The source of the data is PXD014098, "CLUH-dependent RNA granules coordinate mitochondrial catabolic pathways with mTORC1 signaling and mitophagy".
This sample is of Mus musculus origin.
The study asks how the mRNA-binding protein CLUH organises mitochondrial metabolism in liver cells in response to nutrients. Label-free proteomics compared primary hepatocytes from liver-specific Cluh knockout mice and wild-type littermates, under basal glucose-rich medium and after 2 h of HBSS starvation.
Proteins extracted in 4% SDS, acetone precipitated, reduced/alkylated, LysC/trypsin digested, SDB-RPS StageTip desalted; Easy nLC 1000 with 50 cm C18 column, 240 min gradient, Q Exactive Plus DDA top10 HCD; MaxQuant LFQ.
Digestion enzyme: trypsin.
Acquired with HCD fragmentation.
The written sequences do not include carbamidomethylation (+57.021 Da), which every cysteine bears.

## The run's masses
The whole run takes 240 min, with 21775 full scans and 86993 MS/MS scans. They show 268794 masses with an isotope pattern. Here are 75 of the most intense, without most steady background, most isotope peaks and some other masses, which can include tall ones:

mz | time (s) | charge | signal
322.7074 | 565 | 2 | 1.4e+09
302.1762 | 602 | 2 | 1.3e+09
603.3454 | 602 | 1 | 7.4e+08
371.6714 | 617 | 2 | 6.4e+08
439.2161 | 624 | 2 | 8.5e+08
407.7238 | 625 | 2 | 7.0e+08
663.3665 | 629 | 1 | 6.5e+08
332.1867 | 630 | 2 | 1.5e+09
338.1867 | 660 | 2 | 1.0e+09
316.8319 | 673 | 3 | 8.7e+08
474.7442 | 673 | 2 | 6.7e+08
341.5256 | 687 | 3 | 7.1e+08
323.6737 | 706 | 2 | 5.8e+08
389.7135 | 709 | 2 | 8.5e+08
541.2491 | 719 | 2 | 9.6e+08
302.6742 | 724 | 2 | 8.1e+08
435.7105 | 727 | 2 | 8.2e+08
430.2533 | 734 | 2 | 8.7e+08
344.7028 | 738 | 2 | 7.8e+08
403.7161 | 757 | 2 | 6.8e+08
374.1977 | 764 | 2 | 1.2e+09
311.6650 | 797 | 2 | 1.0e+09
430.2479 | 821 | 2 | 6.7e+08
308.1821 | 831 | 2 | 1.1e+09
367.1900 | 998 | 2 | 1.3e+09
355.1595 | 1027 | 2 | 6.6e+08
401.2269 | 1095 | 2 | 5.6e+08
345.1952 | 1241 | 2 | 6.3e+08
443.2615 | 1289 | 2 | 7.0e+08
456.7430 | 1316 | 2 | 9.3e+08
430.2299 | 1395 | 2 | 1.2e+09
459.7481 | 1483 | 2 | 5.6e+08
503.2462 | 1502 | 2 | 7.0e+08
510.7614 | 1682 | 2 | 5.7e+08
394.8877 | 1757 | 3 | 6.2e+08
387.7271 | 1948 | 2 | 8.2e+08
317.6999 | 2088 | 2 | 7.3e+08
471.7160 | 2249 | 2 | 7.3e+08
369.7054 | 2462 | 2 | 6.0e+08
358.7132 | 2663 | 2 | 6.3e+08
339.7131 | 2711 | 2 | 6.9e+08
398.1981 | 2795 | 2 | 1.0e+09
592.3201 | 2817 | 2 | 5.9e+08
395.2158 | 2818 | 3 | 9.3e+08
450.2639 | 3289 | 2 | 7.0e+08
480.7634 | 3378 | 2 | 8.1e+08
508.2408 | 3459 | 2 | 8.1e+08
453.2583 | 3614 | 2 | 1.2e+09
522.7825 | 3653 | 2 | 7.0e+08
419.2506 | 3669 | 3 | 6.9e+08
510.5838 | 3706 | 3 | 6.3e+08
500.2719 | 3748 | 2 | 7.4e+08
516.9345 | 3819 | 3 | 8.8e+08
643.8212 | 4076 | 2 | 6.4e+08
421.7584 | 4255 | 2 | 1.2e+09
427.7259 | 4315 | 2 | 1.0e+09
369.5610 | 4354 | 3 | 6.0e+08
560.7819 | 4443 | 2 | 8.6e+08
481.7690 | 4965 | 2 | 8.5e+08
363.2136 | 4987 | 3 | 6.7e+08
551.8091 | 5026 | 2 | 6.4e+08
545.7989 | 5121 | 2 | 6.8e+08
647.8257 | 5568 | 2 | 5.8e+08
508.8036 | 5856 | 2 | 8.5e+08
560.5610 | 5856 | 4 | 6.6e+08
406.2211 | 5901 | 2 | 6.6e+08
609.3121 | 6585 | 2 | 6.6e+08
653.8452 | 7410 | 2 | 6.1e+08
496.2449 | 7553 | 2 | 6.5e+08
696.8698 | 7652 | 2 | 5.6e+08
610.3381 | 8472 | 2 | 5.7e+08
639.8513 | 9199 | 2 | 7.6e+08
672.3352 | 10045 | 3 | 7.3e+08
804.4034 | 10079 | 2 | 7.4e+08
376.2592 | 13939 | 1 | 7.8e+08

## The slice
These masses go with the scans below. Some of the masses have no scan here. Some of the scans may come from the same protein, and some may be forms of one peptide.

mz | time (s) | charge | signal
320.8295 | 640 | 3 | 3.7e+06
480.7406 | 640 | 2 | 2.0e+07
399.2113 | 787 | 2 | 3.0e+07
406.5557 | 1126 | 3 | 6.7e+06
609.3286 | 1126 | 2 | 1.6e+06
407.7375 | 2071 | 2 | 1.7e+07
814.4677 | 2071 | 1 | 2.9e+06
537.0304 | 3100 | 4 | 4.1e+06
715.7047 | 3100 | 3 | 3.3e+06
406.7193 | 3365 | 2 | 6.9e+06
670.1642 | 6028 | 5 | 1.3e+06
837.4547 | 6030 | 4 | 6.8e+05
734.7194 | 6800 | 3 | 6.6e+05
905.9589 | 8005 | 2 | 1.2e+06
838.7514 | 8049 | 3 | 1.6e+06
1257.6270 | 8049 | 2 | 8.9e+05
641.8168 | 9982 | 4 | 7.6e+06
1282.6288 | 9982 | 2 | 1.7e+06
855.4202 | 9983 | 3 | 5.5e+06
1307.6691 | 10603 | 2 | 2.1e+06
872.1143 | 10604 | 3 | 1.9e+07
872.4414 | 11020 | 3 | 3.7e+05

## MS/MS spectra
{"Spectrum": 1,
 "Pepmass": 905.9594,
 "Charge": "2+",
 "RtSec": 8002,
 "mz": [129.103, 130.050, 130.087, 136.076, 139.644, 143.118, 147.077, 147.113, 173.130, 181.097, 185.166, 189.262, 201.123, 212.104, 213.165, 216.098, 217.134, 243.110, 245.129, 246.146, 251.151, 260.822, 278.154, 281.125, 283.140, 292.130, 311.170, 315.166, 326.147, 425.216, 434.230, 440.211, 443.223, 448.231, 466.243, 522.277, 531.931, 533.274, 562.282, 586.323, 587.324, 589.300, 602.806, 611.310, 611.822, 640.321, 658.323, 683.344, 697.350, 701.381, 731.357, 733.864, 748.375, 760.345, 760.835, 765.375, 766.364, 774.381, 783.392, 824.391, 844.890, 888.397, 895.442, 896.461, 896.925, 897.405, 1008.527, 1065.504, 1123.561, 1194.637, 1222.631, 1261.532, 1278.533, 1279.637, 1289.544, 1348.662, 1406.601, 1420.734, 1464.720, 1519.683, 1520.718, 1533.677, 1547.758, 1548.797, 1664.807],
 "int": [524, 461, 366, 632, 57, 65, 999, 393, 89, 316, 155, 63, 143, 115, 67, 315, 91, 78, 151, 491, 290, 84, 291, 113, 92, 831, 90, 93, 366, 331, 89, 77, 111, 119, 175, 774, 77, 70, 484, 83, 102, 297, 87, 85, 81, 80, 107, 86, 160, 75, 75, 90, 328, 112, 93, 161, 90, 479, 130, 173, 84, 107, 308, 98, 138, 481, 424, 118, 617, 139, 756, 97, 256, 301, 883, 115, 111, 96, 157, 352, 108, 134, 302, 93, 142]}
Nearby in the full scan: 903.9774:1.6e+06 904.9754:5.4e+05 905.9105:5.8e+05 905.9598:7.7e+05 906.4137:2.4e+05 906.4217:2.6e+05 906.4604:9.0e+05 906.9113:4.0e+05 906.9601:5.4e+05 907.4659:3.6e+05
Sequence: LHGGTPANFLDVGGGATVQ
Conf.: firm
Other possibilities: none in contention
Fragment matches:
130.050  y1-NH3
147.077  y1
216.098  int. GGT
243.110  int. GGGA
246.146  y2
251.151  b2
283.140  int. PAN
448.231  b9^2+
466.243  b5
562.282  b11^2+
589.300  y7
602.806  b12-H2O^2+
611.822  b12^2+
640.321  b13^2+
658.323  int. PANFLD
697.350  b15^2+
731.357  b8-NH3
748.375  b8
774.381  b17-H2O^2+
783.392  b17^2+
895.442  b9
1008.527  b10
1123.561  b11
1194.637  a12
1222.631  b12
1279.637  b13
1464.720  b16
1547.758  b17-H2O

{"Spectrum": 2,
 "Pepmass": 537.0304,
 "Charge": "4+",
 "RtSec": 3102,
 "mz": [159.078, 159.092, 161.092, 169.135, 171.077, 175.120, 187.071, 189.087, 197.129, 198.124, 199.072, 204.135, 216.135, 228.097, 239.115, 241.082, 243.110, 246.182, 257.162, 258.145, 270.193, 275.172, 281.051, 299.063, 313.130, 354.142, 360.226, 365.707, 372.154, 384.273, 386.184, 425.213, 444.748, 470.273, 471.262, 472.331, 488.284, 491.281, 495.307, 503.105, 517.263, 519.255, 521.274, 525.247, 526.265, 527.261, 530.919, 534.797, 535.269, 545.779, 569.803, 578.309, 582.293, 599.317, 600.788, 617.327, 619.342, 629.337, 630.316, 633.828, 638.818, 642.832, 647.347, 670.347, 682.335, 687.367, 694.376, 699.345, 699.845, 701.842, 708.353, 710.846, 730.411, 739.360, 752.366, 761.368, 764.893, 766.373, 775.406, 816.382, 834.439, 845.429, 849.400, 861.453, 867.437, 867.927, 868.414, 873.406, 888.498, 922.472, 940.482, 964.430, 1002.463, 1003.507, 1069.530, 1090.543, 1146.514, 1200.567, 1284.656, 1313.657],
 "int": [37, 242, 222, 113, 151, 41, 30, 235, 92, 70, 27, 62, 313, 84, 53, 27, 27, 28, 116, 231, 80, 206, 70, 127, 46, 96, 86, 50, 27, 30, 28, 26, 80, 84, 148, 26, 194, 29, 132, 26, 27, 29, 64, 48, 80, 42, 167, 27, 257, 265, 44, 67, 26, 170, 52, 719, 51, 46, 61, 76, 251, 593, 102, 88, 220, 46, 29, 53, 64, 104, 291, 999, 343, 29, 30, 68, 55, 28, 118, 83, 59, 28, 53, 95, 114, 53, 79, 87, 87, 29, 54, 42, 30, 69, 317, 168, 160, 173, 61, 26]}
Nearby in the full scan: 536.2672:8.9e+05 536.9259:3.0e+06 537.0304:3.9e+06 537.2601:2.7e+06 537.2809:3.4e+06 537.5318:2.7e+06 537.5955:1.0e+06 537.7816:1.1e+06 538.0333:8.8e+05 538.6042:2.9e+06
Sequence: SKPVTSRPQSSEMLEQNVK
Conf.: firm
Other possibilities: none in contention
Fragment matches:
198.124  b2-H2O
216.135  b2
246.182  y2
354.142  int. EQN-H2O
360.226  y3
365.707  y6^2+
372.154  int. EQN
470.273  y4-H2O
471.262  y4-NH3
488.284  y4
491.281  b9^2+
534.797  b10^2+
569.803  b11-NH3^2+
578.309  b11^2+
599.317  y5-H2O
617.327  y5
633.828  b12-H2O^2+
642.832  b12^2+
699.345  b13-H2O^2+
699.845  b13-NH3^2+
708.353  b13^2+
730.411  y6
764.893  b14^2+
861.453  y7
867.437  y15^2+
1284.656  b12

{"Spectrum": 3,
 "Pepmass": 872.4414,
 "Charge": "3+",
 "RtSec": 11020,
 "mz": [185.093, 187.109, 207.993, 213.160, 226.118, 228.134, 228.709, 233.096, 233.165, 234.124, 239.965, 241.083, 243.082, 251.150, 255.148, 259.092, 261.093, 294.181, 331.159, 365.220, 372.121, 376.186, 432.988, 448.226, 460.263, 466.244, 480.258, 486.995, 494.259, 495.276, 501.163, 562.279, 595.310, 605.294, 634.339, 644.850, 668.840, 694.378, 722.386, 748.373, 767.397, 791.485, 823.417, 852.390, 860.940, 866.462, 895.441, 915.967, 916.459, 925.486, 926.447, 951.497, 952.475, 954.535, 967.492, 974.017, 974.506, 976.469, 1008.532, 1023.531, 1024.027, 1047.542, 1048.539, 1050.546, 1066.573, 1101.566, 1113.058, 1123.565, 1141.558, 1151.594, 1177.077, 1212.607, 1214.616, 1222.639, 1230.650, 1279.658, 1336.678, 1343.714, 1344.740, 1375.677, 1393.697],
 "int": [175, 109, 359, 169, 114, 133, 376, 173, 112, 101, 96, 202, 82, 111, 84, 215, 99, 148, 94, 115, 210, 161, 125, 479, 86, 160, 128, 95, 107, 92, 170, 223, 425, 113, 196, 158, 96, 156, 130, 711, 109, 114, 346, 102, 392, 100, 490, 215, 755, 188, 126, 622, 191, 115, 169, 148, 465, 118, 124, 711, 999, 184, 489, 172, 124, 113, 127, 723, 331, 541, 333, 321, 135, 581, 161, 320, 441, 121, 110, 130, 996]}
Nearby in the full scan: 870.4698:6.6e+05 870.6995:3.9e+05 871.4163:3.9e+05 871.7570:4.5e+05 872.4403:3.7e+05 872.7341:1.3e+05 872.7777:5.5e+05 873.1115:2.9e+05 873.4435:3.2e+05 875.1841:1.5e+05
Relative to scan 1, the neutral mass is about 804.40 Da heavier. Shared peaks include that scan's b8, b9, b9^2+, b10, b11, b11^2+, b12 and b13. Moved by the same mass: that scan's y2 to 1050.546 (y9 here).
Sequence: LHGGTPANFLDVGGGATVQQ[Deamidated]VTEAFK
Conf.: good
Other possibilities: LHGGTPANFLDVGGGATVQ[Deamidated]QVTEAFK [speculative]
The site of the modification is ambiguous.
Fragment matches (best match):
228.134  int. VQ
251.150  b2
294.181  y2
365.220  y3
376.186  int. FLD
448.226  b9^2+
466.244  b5
494.259  y4
562.279  b11^2+
595.310  y5
634.339  b7
668.840  b14^2+
694.378  y6
748.373  b8
823.417  y7
860.940  y17^2+
895.441  b9
925.486  y18-H2O^2+
952.475  b20-H2O^2+
1008.532  b10
1050.546  y9
1123.565  b11
1151.594  y10
1222.639  b12
1279.658  b13
1336.678  b14
1375.677  b15-H2O
1393.697  b15

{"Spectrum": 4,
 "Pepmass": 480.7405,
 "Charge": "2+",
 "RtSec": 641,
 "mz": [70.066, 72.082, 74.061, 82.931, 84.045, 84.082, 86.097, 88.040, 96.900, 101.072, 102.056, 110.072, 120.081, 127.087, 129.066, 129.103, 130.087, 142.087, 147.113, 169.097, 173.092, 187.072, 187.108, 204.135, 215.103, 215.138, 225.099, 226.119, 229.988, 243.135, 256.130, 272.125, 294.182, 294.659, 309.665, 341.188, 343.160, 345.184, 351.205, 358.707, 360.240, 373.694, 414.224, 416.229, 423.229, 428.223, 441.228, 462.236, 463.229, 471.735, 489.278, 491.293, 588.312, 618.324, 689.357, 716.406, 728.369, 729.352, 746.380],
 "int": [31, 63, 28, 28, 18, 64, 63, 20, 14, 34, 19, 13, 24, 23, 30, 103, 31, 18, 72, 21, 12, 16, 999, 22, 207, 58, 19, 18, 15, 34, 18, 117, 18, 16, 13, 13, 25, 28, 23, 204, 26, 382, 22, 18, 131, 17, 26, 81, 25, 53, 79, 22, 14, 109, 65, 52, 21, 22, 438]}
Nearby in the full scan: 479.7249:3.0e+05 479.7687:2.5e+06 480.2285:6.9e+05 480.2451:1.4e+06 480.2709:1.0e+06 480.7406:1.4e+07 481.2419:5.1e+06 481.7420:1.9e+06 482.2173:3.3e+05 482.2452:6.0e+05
Sequence: DVGAEERGK
Conf.: firm
Other possibilities: none in contention
Fragment matches:
72.082  immonium V
84.045  immonium E-H2O
84.082  immonium K-NH3
88.040  a1
101.072  int. GA-CO
102.056  immonium E
129.066  int. GA
129.103  y1-H2O
130.087  y1-NH3
147.113  y1
187.108  a2
204.135  y2
215.103  b2
272.125  b3
309.665  y5^2+
343.160  b4
345.184  y6^2+
360.240  y3
373.694  y7^2+
414.224  y8-H2O^2+
423.229  y8^2+
471.735  parent-H2O^2+
489.278  y4
618.324  y5
689.357  y6
728.369  y7-H2O
729.352  y7-NH3
746.380  y7

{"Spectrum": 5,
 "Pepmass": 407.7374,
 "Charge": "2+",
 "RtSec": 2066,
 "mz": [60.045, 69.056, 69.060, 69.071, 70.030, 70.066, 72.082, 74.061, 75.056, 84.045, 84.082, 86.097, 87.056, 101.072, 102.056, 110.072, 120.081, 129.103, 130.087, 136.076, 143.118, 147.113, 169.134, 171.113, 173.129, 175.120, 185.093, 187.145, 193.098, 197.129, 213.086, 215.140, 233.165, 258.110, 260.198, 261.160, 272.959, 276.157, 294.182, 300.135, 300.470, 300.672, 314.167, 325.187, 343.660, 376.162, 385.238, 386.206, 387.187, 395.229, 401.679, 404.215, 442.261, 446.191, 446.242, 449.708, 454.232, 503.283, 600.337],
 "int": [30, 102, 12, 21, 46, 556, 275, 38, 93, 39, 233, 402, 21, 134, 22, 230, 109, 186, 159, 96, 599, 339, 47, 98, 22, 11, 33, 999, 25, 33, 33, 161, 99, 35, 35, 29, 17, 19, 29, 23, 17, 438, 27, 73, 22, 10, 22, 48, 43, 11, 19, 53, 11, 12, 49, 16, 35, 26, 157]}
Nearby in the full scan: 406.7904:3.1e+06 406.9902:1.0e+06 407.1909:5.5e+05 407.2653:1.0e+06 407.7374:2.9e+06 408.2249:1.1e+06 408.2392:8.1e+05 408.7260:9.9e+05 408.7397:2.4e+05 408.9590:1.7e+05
Sequence: TLPVQEK
Conf.: firm
Other possibilities: none in contention
Fragment matches:
70.066  immonium P
72.082  immonium V
74.061  a1
84.045  immonium E-H2O
84.082  immonium K-NH3
86.097  immonium L/I
101.072  immonium Q
102.056  immonium E
129.103  y1-H2O
130.087  y1-NH3
147.113  y1
187.145  a2
197.129  b2-H2O
215.140  b2
258.110  int. QE
276.157  y2
294.182  b3-H2O
300.672  y5^2+
325.187  int. PVQ
386.206  y3-H2O
387.187  y3-NH3
404.215  y3
454.232  int. PVQE
503.283  y4
600.337  y5

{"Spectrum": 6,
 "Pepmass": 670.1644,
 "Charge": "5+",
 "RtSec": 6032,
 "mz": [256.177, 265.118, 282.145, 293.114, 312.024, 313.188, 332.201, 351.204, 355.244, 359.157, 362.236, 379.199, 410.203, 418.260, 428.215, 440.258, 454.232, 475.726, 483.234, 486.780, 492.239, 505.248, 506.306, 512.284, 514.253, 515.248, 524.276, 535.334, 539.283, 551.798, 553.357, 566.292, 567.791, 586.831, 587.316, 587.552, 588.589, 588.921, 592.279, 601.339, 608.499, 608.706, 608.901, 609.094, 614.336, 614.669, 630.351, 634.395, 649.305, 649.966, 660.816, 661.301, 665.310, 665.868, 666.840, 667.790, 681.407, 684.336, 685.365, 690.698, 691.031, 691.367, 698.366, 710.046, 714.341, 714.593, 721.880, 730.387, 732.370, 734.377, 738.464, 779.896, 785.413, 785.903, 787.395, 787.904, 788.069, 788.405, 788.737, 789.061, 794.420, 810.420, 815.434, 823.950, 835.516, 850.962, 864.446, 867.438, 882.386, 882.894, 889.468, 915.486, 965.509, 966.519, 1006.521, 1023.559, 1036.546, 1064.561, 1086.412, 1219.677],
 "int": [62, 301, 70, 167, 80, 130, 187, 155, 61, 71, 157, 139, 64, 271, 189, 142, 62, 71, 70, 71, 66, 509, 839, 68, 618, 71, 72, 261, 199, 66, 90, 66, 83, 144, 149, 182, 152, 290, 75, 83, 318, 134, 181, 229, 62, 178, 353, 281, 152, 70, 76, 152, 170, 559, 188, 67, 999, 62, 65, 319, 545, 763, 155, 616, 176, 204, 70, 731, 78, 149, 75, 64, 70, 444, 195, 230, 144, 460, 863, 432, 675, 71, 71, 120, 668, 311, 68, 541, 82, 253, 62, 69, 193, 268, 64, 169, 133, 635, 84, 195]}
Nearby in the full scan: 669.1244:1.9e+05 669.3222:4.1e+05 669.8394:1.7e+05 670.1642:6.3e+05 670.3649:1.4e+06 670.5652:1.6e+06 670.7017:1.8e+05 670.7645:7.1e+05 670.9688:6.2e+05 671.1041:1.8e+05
Sequence: VRVPTQPTSGPVPTTQIQEASAEHPPAVAPRK
Conf.: firm
Other possibilities: none in contention
Fragment matches:
256.177  b2
332.201  b6-H2O^2+
351.204  int. GPVP
355.244  b3
359.157  int. EASA
418.260  y8^2+
428.215  int. TQPT
440.258  b8^2+
512.284  b10^2+
535.334  b5-H2O
539.283  int. PTSGPV
551.798  b11-H2O^2+
586.831  y11^2+
601.339  b12-H2O^2+
630.351  y12^2+
665.868  y13^2+
681.407  b6
710.046  y20^3+
721.880  y14-NH3^2+
730.387  y14^2+
738.464  y7
785.413  y15-H2O^2+
785.903  y15-NH3^2+
794.420  y15^2+
815.434  b16-NH3^2+
823.950  b16^2+
835.516  y8
850.962  y16^2+
889.468  y26^3+
965.509  y18^2+
1006.521  b10-NH3
1023.559  b10
1064.561  y20^2+
1219.677  b12

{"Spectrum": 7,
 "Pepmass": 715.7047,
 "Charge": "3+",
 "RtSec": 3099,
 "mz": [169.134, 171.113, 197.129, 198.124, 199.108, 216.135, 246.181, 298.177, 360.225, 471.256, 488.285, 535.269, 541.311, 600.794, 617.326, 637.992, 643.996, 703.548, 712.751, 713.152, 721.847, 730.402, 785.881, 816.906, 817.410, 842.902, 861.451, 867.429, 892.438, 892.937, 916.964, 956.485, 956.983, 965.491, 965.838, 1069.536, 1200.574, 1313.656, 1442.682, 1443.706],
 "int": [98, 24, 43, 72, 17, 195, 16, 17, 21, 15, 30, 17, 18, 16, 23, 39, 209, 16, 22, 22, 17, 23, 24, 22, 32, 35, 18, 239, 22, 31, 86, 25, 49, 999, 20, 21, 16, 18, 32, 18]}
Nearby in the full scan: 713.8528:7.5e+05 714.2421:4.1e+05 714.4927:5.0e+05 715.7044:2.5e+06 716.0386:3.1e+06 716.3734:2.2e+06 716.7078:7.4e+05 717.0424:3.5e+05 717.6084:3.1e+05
The same neutral mass as scan 2, in a different charge state and at about the same time. Recurring here: scan 2's b2, y2, y3, y4, y5, y7 and y15^2+.
Sequence: SKPVTSRPQSSEMLEQNVK
Conf.: firm
Other possibilities: none in contention
Fragment matches:
169.134  int. PV-CO
197.129  int. PV
198.124  b2-H2O
199.108  b2-NH3
216.135  b2
246.181  y2
298.177  int. PVT
360.225  y3
471.256  y4-NH3
488.285  y4
541.311  int. PVTSR
617.326  y5
643.996  y17^3+
816.906  y14^2+
817.410  y14^2+ iso1
861.451  y7
867.429  y15^2+
916.964  y16^2+
956.485  y17-H2O^2+
956.983  y17-NH3^2+
965.491  y17^2+

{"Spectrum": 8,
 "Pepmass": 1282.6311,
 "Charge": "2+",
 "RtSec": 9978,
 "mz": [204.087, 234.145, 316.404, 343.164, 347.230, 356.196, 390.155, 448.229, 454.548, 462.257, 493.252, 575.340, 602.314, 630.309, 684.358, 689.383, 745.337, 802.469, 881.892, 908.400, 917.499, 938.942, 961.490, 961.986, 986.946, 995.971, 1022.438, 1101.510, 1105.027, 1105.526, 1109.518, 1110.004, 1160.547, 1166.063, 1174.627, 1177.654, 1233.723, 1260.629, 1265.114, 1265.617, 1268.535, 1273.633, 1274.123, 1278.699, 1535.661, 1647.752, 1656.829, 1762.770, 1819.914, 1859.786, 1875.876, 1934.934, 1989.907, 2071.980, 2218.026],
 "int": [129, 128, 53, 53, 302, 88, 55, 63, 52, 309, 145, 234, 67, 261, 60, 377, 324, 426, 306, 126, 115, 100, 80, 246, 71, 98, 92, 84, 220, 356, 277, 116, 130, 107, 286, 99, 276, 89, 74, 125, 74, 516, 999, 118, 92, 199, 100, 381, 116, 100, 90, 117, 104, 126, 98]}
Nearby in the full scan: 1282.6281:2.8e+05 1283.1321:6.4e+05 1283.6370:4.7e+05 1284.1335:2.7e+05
Sequence: NLQHHDYNTYTFLDLNLDLSK
Conf.: firm
Other possibilities: none in contention
Fragment matches:
234.145  y2
343.164  int. DLN
347.230  y3
356.196  b3
390.155  int. HHD
462.257  y4
493.252  b4
575.340  y5
602.314  a5
630.309  b5
689.383  y6
745.337  b6
802.469  y7
881.892  b14^2+
908.400  b7
917.499  y8
986.946  b16-NH3^2+
1022.438  b8
1105.027  y18^2+
1105.526  y18^2+ iso1
1109.518  b18^2+
1160.547  y19-NH3^2+
1166.063  b19^2+
1177.654  y10
1268.535  b10-H2O
1273.633  parent-H2O^2+
1274.123  parent-NH3^2+
1278.699  y11
1647.752  b13
1656.829  y14
1762.770  b14
1819.914  y15
1875.876  b15
1934.934  y16
1989.907  b16
2071.980  y17
2218.026  b18

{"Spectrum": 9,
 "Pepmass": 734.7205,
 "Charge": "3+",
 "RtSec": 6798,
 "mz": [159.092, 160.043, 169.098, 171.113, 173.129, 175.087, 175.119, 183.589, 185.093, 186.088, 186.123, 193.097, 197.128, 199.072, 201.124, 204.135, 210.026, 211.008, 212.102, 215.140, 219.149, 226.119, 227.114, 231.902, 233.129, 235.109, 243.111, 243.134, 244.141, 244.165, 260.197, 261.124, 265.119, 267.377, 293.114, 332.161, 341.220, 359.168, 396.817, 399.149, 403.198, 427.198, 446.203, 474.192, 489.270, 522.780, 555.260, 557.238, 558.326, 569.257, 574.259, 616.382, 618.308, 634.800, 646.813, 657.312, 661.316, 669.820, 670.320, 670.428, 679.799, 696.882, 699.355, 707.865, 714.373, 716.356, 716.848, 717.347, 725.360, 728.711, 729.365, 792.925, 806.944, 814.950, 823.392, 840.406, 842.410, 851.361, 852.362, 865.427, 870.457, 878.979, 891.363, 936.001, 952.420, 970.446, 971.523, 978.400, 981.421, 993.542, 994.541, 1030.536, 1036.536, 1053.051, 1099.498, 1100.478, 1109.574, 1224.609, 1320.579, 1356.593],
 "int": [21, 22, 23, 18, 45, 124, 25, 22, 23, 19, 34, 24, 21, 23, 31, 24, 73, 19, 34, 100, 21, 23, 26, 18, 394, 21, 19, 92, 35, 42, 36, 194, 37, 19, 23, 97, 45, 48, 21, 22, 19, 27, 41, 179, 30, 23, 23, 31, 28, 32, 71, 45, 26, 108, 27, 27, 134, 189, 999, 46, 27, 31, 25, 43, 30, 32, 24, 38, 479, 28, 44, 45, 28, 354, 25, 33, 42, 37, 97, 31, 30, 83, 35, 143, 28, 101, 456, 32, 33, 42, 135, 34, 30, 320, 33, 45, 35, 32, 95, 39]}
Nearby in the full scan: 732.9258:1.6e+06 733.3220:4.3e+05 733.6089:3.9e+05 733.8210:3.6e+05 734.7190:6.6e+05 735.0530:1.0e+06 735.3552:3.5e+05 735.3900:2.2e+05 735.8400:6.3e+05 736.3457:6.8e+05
Sequence: PYANQPTVRITELTEENVK
Conf.: good
Other possibilities: none in contention
Fragment matches:
233.129  a2
243.111  b2-H2O
261.124  b2
332.161  b3
446.203  b4
489.270  y4
557.238  b5-NH3
574.259  b5
618.308  y5
728.711  parent-H2O^3+
792.925  b14^2+
814.950  y14^2+
870.457  y15-NH3^2+
878.979  y15^2+
936.001  y16^2+
971.523  y17^2+
1053.051  y18^2+

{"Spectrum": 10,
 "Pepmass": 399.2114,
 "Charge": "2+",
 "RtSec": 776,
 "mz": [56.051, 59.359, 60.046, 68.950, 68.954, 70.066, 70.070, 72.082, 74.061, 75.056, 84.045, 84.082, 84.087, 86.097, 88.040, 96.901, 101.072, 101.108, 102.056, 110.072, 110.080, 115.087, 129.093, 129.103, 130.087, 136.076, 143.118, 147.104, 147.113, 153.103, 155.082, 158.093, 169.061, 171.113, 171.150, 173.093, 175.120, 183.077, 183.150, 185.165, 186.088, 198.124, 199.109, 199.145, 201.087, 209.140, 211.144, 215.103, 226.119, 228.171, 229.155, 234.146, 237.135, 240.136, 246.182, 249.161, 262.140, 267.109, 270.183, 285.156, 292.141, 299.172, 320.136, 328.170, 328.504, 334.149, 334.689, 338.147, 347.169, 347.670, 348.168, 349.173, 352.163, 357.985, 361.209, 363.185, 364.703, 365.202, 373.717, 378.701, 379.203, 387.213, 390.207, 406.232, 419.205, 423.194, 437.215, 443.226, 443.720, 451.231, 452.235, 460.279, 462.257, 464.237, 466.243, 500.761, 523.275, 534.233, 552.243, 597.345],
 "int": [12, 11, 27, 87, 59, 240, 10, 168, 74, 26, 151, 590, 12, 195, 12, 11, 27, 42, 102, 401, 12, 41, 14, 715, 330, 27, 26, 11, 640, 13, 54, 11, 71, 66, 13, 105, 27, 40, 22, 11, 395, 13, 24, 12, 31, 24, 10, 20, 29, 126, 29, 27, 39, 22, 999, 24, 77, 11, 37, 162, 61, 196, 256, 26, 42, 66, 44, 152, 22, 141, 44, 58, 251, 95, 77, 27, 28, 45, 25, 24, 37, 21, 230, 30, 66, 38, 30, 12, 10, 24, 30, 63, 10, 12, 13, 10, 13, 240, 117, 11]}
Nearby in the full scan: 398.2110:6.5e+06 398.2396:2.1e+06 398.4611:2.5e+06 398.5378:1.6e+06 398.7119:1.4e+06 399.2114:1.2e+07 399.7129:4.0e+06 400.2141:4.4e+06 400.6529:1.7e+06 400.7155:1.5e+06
Sequence: EAHVDVK
Conf.: firm
Other possibilities: none in contention
Fragment matches:
72.082  immonium V
84.045  immonium E-H2O
84.082  immonium K-NH3
88.040  immonium D
101.108  immonium K
102.056  a1
110.072  immonium H
129.103  y1-H2O
130.087  y1-NH3
147.113  y1
173.093  a2
183.077  b2-H2O
201.087  b2
209.140  int. HV-CO
215.103  int. VD
228.171  y2-H2O
229.155  y2-NH3
237.135  int. HV
246.182  y2
299.172  y5^2+
320.136  b3-H2O
334.689  y6^2+
338.147  b3
352.163  int. HVD
361.209  y3
390.207  parent-H2O^2+
419.205  b4-H2O
437.215  b4
451.231  int. HVDV
460.279  y4
534.233  b5-H2O
552.243  b5

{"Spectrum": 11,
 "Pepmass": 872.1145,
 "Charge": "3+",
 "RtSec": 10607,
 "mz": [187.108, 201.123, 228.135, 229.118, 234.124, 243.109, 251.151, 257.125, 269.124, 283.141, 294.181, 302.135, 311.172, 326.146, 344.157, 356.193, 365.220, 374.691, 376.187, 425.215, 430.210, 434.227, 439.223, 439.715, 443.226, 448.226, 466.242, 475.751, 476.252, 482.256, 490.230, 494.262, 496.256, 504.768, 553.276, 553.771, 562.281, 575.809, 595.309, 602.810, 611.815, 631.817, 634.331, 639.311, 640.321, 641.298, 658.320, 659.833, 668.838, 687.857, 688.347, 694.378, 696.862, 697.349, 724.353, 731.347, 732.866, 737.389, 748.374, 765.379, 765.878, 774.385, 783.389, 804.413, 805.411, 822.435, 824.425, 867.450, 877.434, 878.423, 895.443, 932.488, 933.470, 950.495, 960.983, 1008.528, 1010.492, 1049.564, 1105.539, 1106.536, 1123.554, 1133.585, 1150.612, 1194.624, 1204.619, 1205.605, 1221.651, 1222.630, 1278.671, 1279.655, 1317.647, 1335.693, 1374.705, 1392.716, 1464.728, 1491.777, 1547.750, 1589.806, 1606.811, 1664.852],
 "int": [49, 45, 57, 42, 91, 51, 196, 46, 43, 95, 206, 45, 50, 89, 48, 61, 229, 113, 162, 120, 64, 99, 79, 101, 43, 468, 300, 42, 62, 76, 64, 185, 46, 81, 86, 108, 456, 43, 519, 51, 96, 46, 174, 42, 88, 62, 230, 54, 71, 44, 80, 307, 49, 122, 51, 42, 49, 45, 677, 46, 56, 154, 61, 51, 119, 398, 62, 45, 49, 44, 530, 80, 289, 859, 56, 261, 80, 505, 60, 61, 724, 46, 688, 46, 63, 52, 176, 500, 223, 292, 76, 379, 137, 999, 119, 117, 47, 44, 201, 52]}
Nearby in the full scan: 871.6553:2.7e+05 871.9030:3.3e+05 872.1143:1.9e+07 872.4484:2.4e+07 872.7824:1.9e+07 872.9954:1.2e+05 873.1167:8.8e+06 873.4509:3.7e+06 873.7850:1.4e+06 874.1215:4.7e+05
Relative to scan 3, this peptide measures about 0.98 Da lighter. Shared peaks include that scan's b12, b13, b14^2+, y2, y3, y4, y5 and y6. Moved by the same mass: scan 3's y7 to 822.435, y9 to 1049.564, y10 to 1150.612.
Sequence: LHGGTPANFLDVGGGATVQQVTEAFK
Conf.: firm
Other possibilities: none in contention
Fragment matches:
201.123  int. TV
228.135  int. VQ
229.118  int. LD
243.109  int. GGGA
251.151  b2
257.125  int. QQ
283.141  int. PAN
294.181  y2
302.135  int. TEA
356.193  int. VQQ
365.220  y3
374.691  b8^2+
376.187  int. FLD
430.210  int. PANF
439.223  b9-H2O^2+
439.715  b9-NH3^2+
448.226  b9^2+
466.242  b5
475.751  y8^2+
476.252  y4-H2O
490.230  int. NFLD
494.262  y4
496.256  b10-NH3^2+
504.768  b10^2+
553.276  b11-H2O^2+
553.771  b11-NH3^2+
562.281  b11^2+
575.809  y10^2+
595.309  y5
602.810  b12-H2O^2+
611.815  b12^2+
631.817  b13-NH3^2+
634.331  b7
640.321  b13^2+
658.320  int. PANFLD
659.833  b14-H2O^2+
668.838  b14^2+
687.857  y14-H2O^2+
688.347  b15-H2O^2+
694.378  y6
696.862  y14^2+
697.349  b15^2+
724.353  b16-NH3^2+
731.347  b8-NH3
732.866  b16^2+
737.389  y15-H2O^2+
748.374  b8
774.385  b17-H2O^2+
783.389  b17^2+
805.411  y7-NH3
822.435  y7
867.450  a9
877.434  b9-H2O
878.423  b9-NH3
895.443  b9
932.488  y8-H2O
933.470  y8-NH3
950.495  y8
960.983  b20^2+
1008.528  b10
1049.564  y9
1105.539  b11-H2O
1106.536  b11-NH3
1123.554  b11
1133.585  y10-NH3
1150.612  y10
1194.624  a12
1204.619  b12-H2O
1205.605  b12-NH3
1221.651  y11
1222.630  b12
1278.671  y12
1279.655  b13
1335.693  y13
1374.705  y14-H2O
1392.716  y14
1464.728  b16
1491.777  y15
1547.750  b17-H2O
1606.811  y16
1664.852  b18

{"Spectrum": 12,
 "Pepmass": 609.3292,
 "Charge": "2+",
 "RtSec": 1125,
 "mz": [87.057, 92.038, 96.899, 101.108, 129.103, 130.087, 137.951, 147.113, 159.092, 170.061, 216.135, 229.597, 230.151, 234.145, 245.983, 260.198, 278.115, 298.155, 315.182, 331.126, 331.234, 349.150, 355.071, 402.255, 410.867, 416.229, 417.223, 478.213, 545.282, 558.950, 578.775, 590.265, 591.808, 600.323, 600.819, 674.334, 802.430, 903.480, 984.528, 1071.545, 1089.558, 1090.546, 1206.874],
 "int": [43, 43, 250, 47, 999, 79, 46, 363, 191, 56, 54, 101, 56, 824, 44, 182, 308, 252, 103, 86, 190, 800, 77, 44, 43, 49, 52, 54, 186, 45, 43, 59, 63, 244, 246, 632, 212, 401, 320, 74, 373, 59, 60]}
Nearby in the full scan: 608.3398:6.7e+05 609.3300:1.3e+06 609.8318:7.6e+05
Sequence: KWTKPVEDSK
Conf.: firm
Other possibilities: none in contention
Fragment matches:
101.108  a1
129.103  y1-H2O
130.087  y1-NH3
147.113  y1
159.092  immonium W
216.135  y2-H2O
230.151  int. TK
234.145  y2
298.155  b2-NH3
315.182  b2
416.229  b3
478.213  y4
545.282  y9^2+
600.323  parent-H2O^2+
600.819  parent-NH3^2+
674.334  y6
802.430  y7
903.480  y8
1071.545  b9
1089.558  y9

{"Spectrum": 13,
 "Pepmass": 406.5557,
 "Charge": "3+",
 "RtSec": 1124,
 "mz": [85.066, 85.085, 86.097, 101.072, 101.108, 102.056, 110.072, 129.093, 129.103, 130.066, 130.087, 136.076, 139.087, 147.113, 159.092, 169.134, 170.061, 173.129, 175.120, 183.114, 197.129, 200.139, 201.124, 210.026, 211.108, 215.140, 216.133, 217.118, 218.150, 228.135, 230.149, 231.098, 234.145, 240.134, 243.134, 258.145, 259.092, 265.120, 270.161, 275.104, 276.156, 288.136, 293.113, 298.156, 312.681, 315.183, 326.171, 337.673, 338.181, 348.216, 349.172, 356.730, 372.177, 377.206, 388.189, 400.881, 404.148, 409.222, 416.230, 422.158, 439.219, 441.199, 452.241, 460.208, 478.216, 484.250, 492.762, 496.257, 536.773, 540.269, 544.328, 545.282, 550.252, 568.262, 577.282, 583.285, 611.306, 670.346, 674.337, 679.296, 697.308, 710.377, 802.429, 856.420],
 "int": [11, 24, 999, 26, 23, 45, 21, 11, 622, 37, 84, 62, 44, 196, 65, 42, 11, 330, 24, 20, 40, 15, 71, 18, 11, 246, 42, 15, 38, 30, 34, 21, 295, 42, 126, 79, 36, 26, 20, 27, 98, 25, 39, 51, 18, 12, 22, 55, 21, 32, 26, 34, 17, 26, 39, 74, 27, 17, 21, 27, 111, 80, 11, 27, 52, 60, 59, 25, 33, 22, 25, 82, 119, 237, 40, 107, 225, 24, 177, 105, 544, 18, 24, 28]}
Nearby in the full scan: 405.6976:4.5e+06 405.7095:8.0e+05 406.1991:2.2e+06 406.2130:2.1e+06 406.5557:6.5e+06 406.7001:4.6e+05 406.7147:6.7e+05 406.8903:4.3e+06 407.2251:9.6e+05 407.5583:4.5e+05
The same neutral mass as scan 12, in a different charge state and at about the same time. Shared peaks include scan 12's b2, b3, y1, y2, y4, y6, y7 and y9^2+.
Sequence: KWTKPVEDSK
Conf.: firm
Other possibilities: none in contention
Fragment matches:
101.108  a1
102.056  immonium E
129.103  y1-H2O
130.087  y1-NH3
147.113  y1
159.092  immonium W
216.133  y2-H2O
217.118  y2-NH3
231.098  y4-NH3^2+
234.145  y2
298.156  b2-NH3
312.681  b5-NH3^2+
315.183  b2
326.171  int. PVE
337.673  y6^2+
349.172  y3
400.881  parent-NH3^3+
416.230  b3
441.199  int. PVED
452.241  y8^2+
460.208  y4-H2O
478.216  y4
484.250  b8-NH3^2+
492.762  b8^2+
536.773  y9-NH3^2+
544.328  b4
545.282  y9^2+
577.282  y5
674.337  y6
802.429  y7
Likely co-fragmented peptide: TVAYTEK (2+, m/z 406.21): b2 201.124, y2 276.156, y3 377.206, y4 540.269, y5 611.306, y6 710.377

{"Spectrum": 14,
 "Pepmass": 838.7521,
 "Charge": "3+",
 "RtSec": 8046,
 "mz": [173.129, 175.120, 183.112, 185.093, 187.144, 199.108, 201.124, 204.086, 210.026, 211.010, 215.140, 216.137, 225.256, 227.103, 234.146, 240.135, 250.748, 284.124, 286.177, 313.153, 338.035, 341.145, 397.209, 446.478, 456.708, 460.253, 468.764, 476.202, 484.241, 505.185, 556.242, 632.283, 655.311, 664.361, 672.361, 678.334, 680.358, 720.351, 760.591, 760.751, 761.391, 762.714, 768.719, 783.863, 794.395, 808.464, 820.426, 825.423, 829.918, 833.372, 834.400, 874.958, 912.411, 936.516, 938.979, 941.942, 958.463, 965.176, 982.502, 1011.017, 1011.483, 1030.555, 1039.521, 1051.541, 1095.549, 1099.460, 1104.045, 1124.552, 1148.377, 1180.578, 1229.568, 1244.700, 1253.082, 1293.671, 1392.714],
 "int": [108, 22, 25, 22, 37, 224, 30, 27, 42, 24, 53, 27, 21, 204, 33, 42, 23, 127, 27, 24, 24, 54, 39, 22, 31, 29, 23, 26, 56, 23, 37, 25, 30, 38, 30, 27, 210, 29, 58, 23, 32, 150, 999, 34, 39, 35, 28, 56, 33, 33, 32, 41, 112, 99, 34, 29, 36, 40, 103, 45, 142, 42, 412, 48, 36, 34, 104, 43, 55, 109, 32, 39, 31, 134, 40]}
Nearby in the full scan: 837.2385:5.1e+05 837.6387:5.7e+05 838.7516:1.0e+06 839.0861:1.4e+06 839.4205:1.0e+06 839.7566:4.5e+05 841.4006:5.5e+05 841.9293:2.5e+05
Sequence: [Gln->pyro-Glu]-QVPEGGSQVQEVLEDQKPVSYSK
Conf.: firm
Other possibilities: none in contention
Fragment matches:
183.112  a2
199.108  y3^2+
216.137  y2-H2O
234.146  y2
284.124  int. PEG
341.145  int. PEGG
397.209  y3
460.253  y8-NH3^2+
468.764  y8^2+
484.241  y4
680.358  y6
761.391  y13^2+
768.719  y21^3+
808.464  y7
825.423  y14^2+
874.958  y15^2+
936.516  y8
938.979  y16^2+
982.502  y17^2+
1011.017  y18^2+
1039.521  y19^2+
1051.541  y9
1104.045  y20^2+
1180.578  y10
1293.671  y11

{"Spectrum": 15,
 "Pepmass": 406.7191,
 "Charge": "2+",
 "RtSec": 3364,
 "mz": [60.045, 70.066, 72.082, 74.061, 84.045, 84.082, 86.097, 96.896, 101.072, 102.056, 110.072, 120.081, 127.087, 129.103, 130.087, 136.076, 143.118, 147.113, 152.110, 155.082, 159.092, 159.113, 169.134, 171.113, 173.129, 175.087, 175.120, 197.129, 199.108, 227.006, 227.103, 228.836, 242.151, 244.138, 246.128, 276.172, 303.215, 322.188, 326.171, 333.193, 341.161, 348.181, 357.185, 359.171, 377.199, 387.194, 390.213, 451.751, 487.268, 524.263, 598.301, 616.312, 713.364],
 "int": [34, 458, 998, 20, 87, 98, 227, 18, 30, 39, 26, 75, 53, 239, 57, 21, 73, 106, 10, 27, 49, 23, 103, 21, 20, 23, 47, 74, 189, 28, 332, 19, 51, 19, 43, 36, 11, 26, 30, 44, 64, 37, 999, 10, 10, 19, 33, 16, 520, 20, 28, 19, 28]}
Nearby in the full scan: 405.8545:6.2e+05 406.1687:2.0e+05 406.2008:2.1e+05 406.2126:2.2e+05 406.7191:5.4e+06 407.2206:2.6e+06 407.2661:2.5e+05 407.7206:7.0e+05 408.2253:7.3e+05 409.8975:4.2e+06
Sequence: VPEPGWK
Conf.: firm
Other possibilities: none in contention
Fragment matches:
70.066  immonium P
72.082  immonium V
84.045  immonium E-H2O
84.082  immonium K-NH3
102.056  immonium E
127.087  int. PG-CO
129.103  y1-H2O
130.087  y1-NH3
147.113  y1
155.082  int. PG
159.092  immonium W
169.134  a2
197.129  b2
199.108  int. PE-CO
227.103  int. PE
244.138  y4^2+
326.171  b3
333.193  y2
341.161  int. PGW
348.181  y6-H2O^2+
357.185  y6^2+
390.213  y3
487.268  y4
598.301  y5-H2O
616.312  y5
713.364  y6

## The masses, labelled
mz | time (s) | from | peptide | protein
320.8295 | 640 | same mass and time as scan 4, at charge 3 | DVGAEERGK | Ndufv3
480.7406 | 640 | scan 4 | DVGAEERGK | Ndufv3
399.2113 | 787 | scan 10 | EAHVDVK | Sucla2 (or a close relative)
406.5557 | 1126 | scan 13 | KWTKPVEDSK | Ndufv3
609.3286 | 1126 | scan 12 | KWTKPVEDSK | Ndufv3
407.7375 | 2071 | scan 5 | TLPVQEK | Ndufv3
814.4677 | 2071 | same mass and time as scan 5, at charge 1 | TLPVQEK | Ndufv3
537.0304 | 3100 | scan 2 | SKPVTSRPQSSEMLEQNVK | Ndufv3
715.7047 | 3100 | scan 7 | SKPVTSRPQSSEMLEQNVK | Ndufv3
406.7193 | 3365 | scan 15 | VPEPGWK | Ndufv3
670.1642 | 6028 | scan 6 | VRVPTQPTSGPVPTTQIQEASAEHPPAVAPRK | Ndufv3
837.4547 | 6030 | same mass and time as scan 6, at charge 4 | VRVPTQPTSGPVPTTQIQEASAEHPPAVAPRK | Ndufv3
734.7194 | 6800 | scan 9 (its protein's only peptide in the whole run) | PYANQPTVRITELTEENVK | Polr2c (rests on one peptide)
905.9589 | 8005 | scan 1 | LHGGTPANFLDVGGGATVQ | Sucla2
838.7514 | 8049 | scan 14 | [Gln->pyro-Glu]-QVPEGGSQVQEVLEDQKPVSYSK | Ndufv3
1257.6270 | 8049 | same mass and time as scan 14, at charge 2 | [Gln->pyro-Glu]-QVPEGGSQVQEVLEDQKPVSYSK | Ndufv3
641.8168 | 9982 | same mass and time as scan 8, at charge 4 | NLQHHDYNTYTFLDLNLDLSK | Ndufv3
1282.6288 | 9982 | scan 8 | NLQHHDYNTYTFLDLNLDLSK | Ndufv3
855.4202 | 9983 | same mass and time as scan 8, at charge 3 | NLQHHDYNTYTFLDLNLDLSK | Ndufv3
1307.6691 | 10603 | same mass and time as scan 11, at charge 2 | LHGGTPANFLDVGGGATVQQVTEAFK | Sucla2
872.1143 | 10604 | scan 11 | LHGGTPANFLDVGGGATVQQVTEAFK | Sucla2
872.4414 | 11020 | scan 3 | LHGGTPANFLDVGGGATVQQ[Deamidated]VTEAFK (site uncertain) | Sucla2

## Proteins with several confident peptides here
- Scans 1, 3, 10 and 11: 3 peptides of Succinate--CoA ligase [ADP-forming] subunit beta, mitochondrial (Sucla2, Q9Z2I9). These scans cover residues 337-362 and 452-458 of its 463 residues. 1 of the peptides could also come from a close relative.
- Scans 2, 4, 5, 6, 7, 8, 12, 13, 14 and 15: 8 peptides of NADH dehydrogenase (Ubiquinone) flavoprotein 3 (Ndufv3, Q91WP8). These scans cover residues 58-66, 232-241, 245-263, 296-327, 336-342, 356-385 and 434-454 of its 469 residues.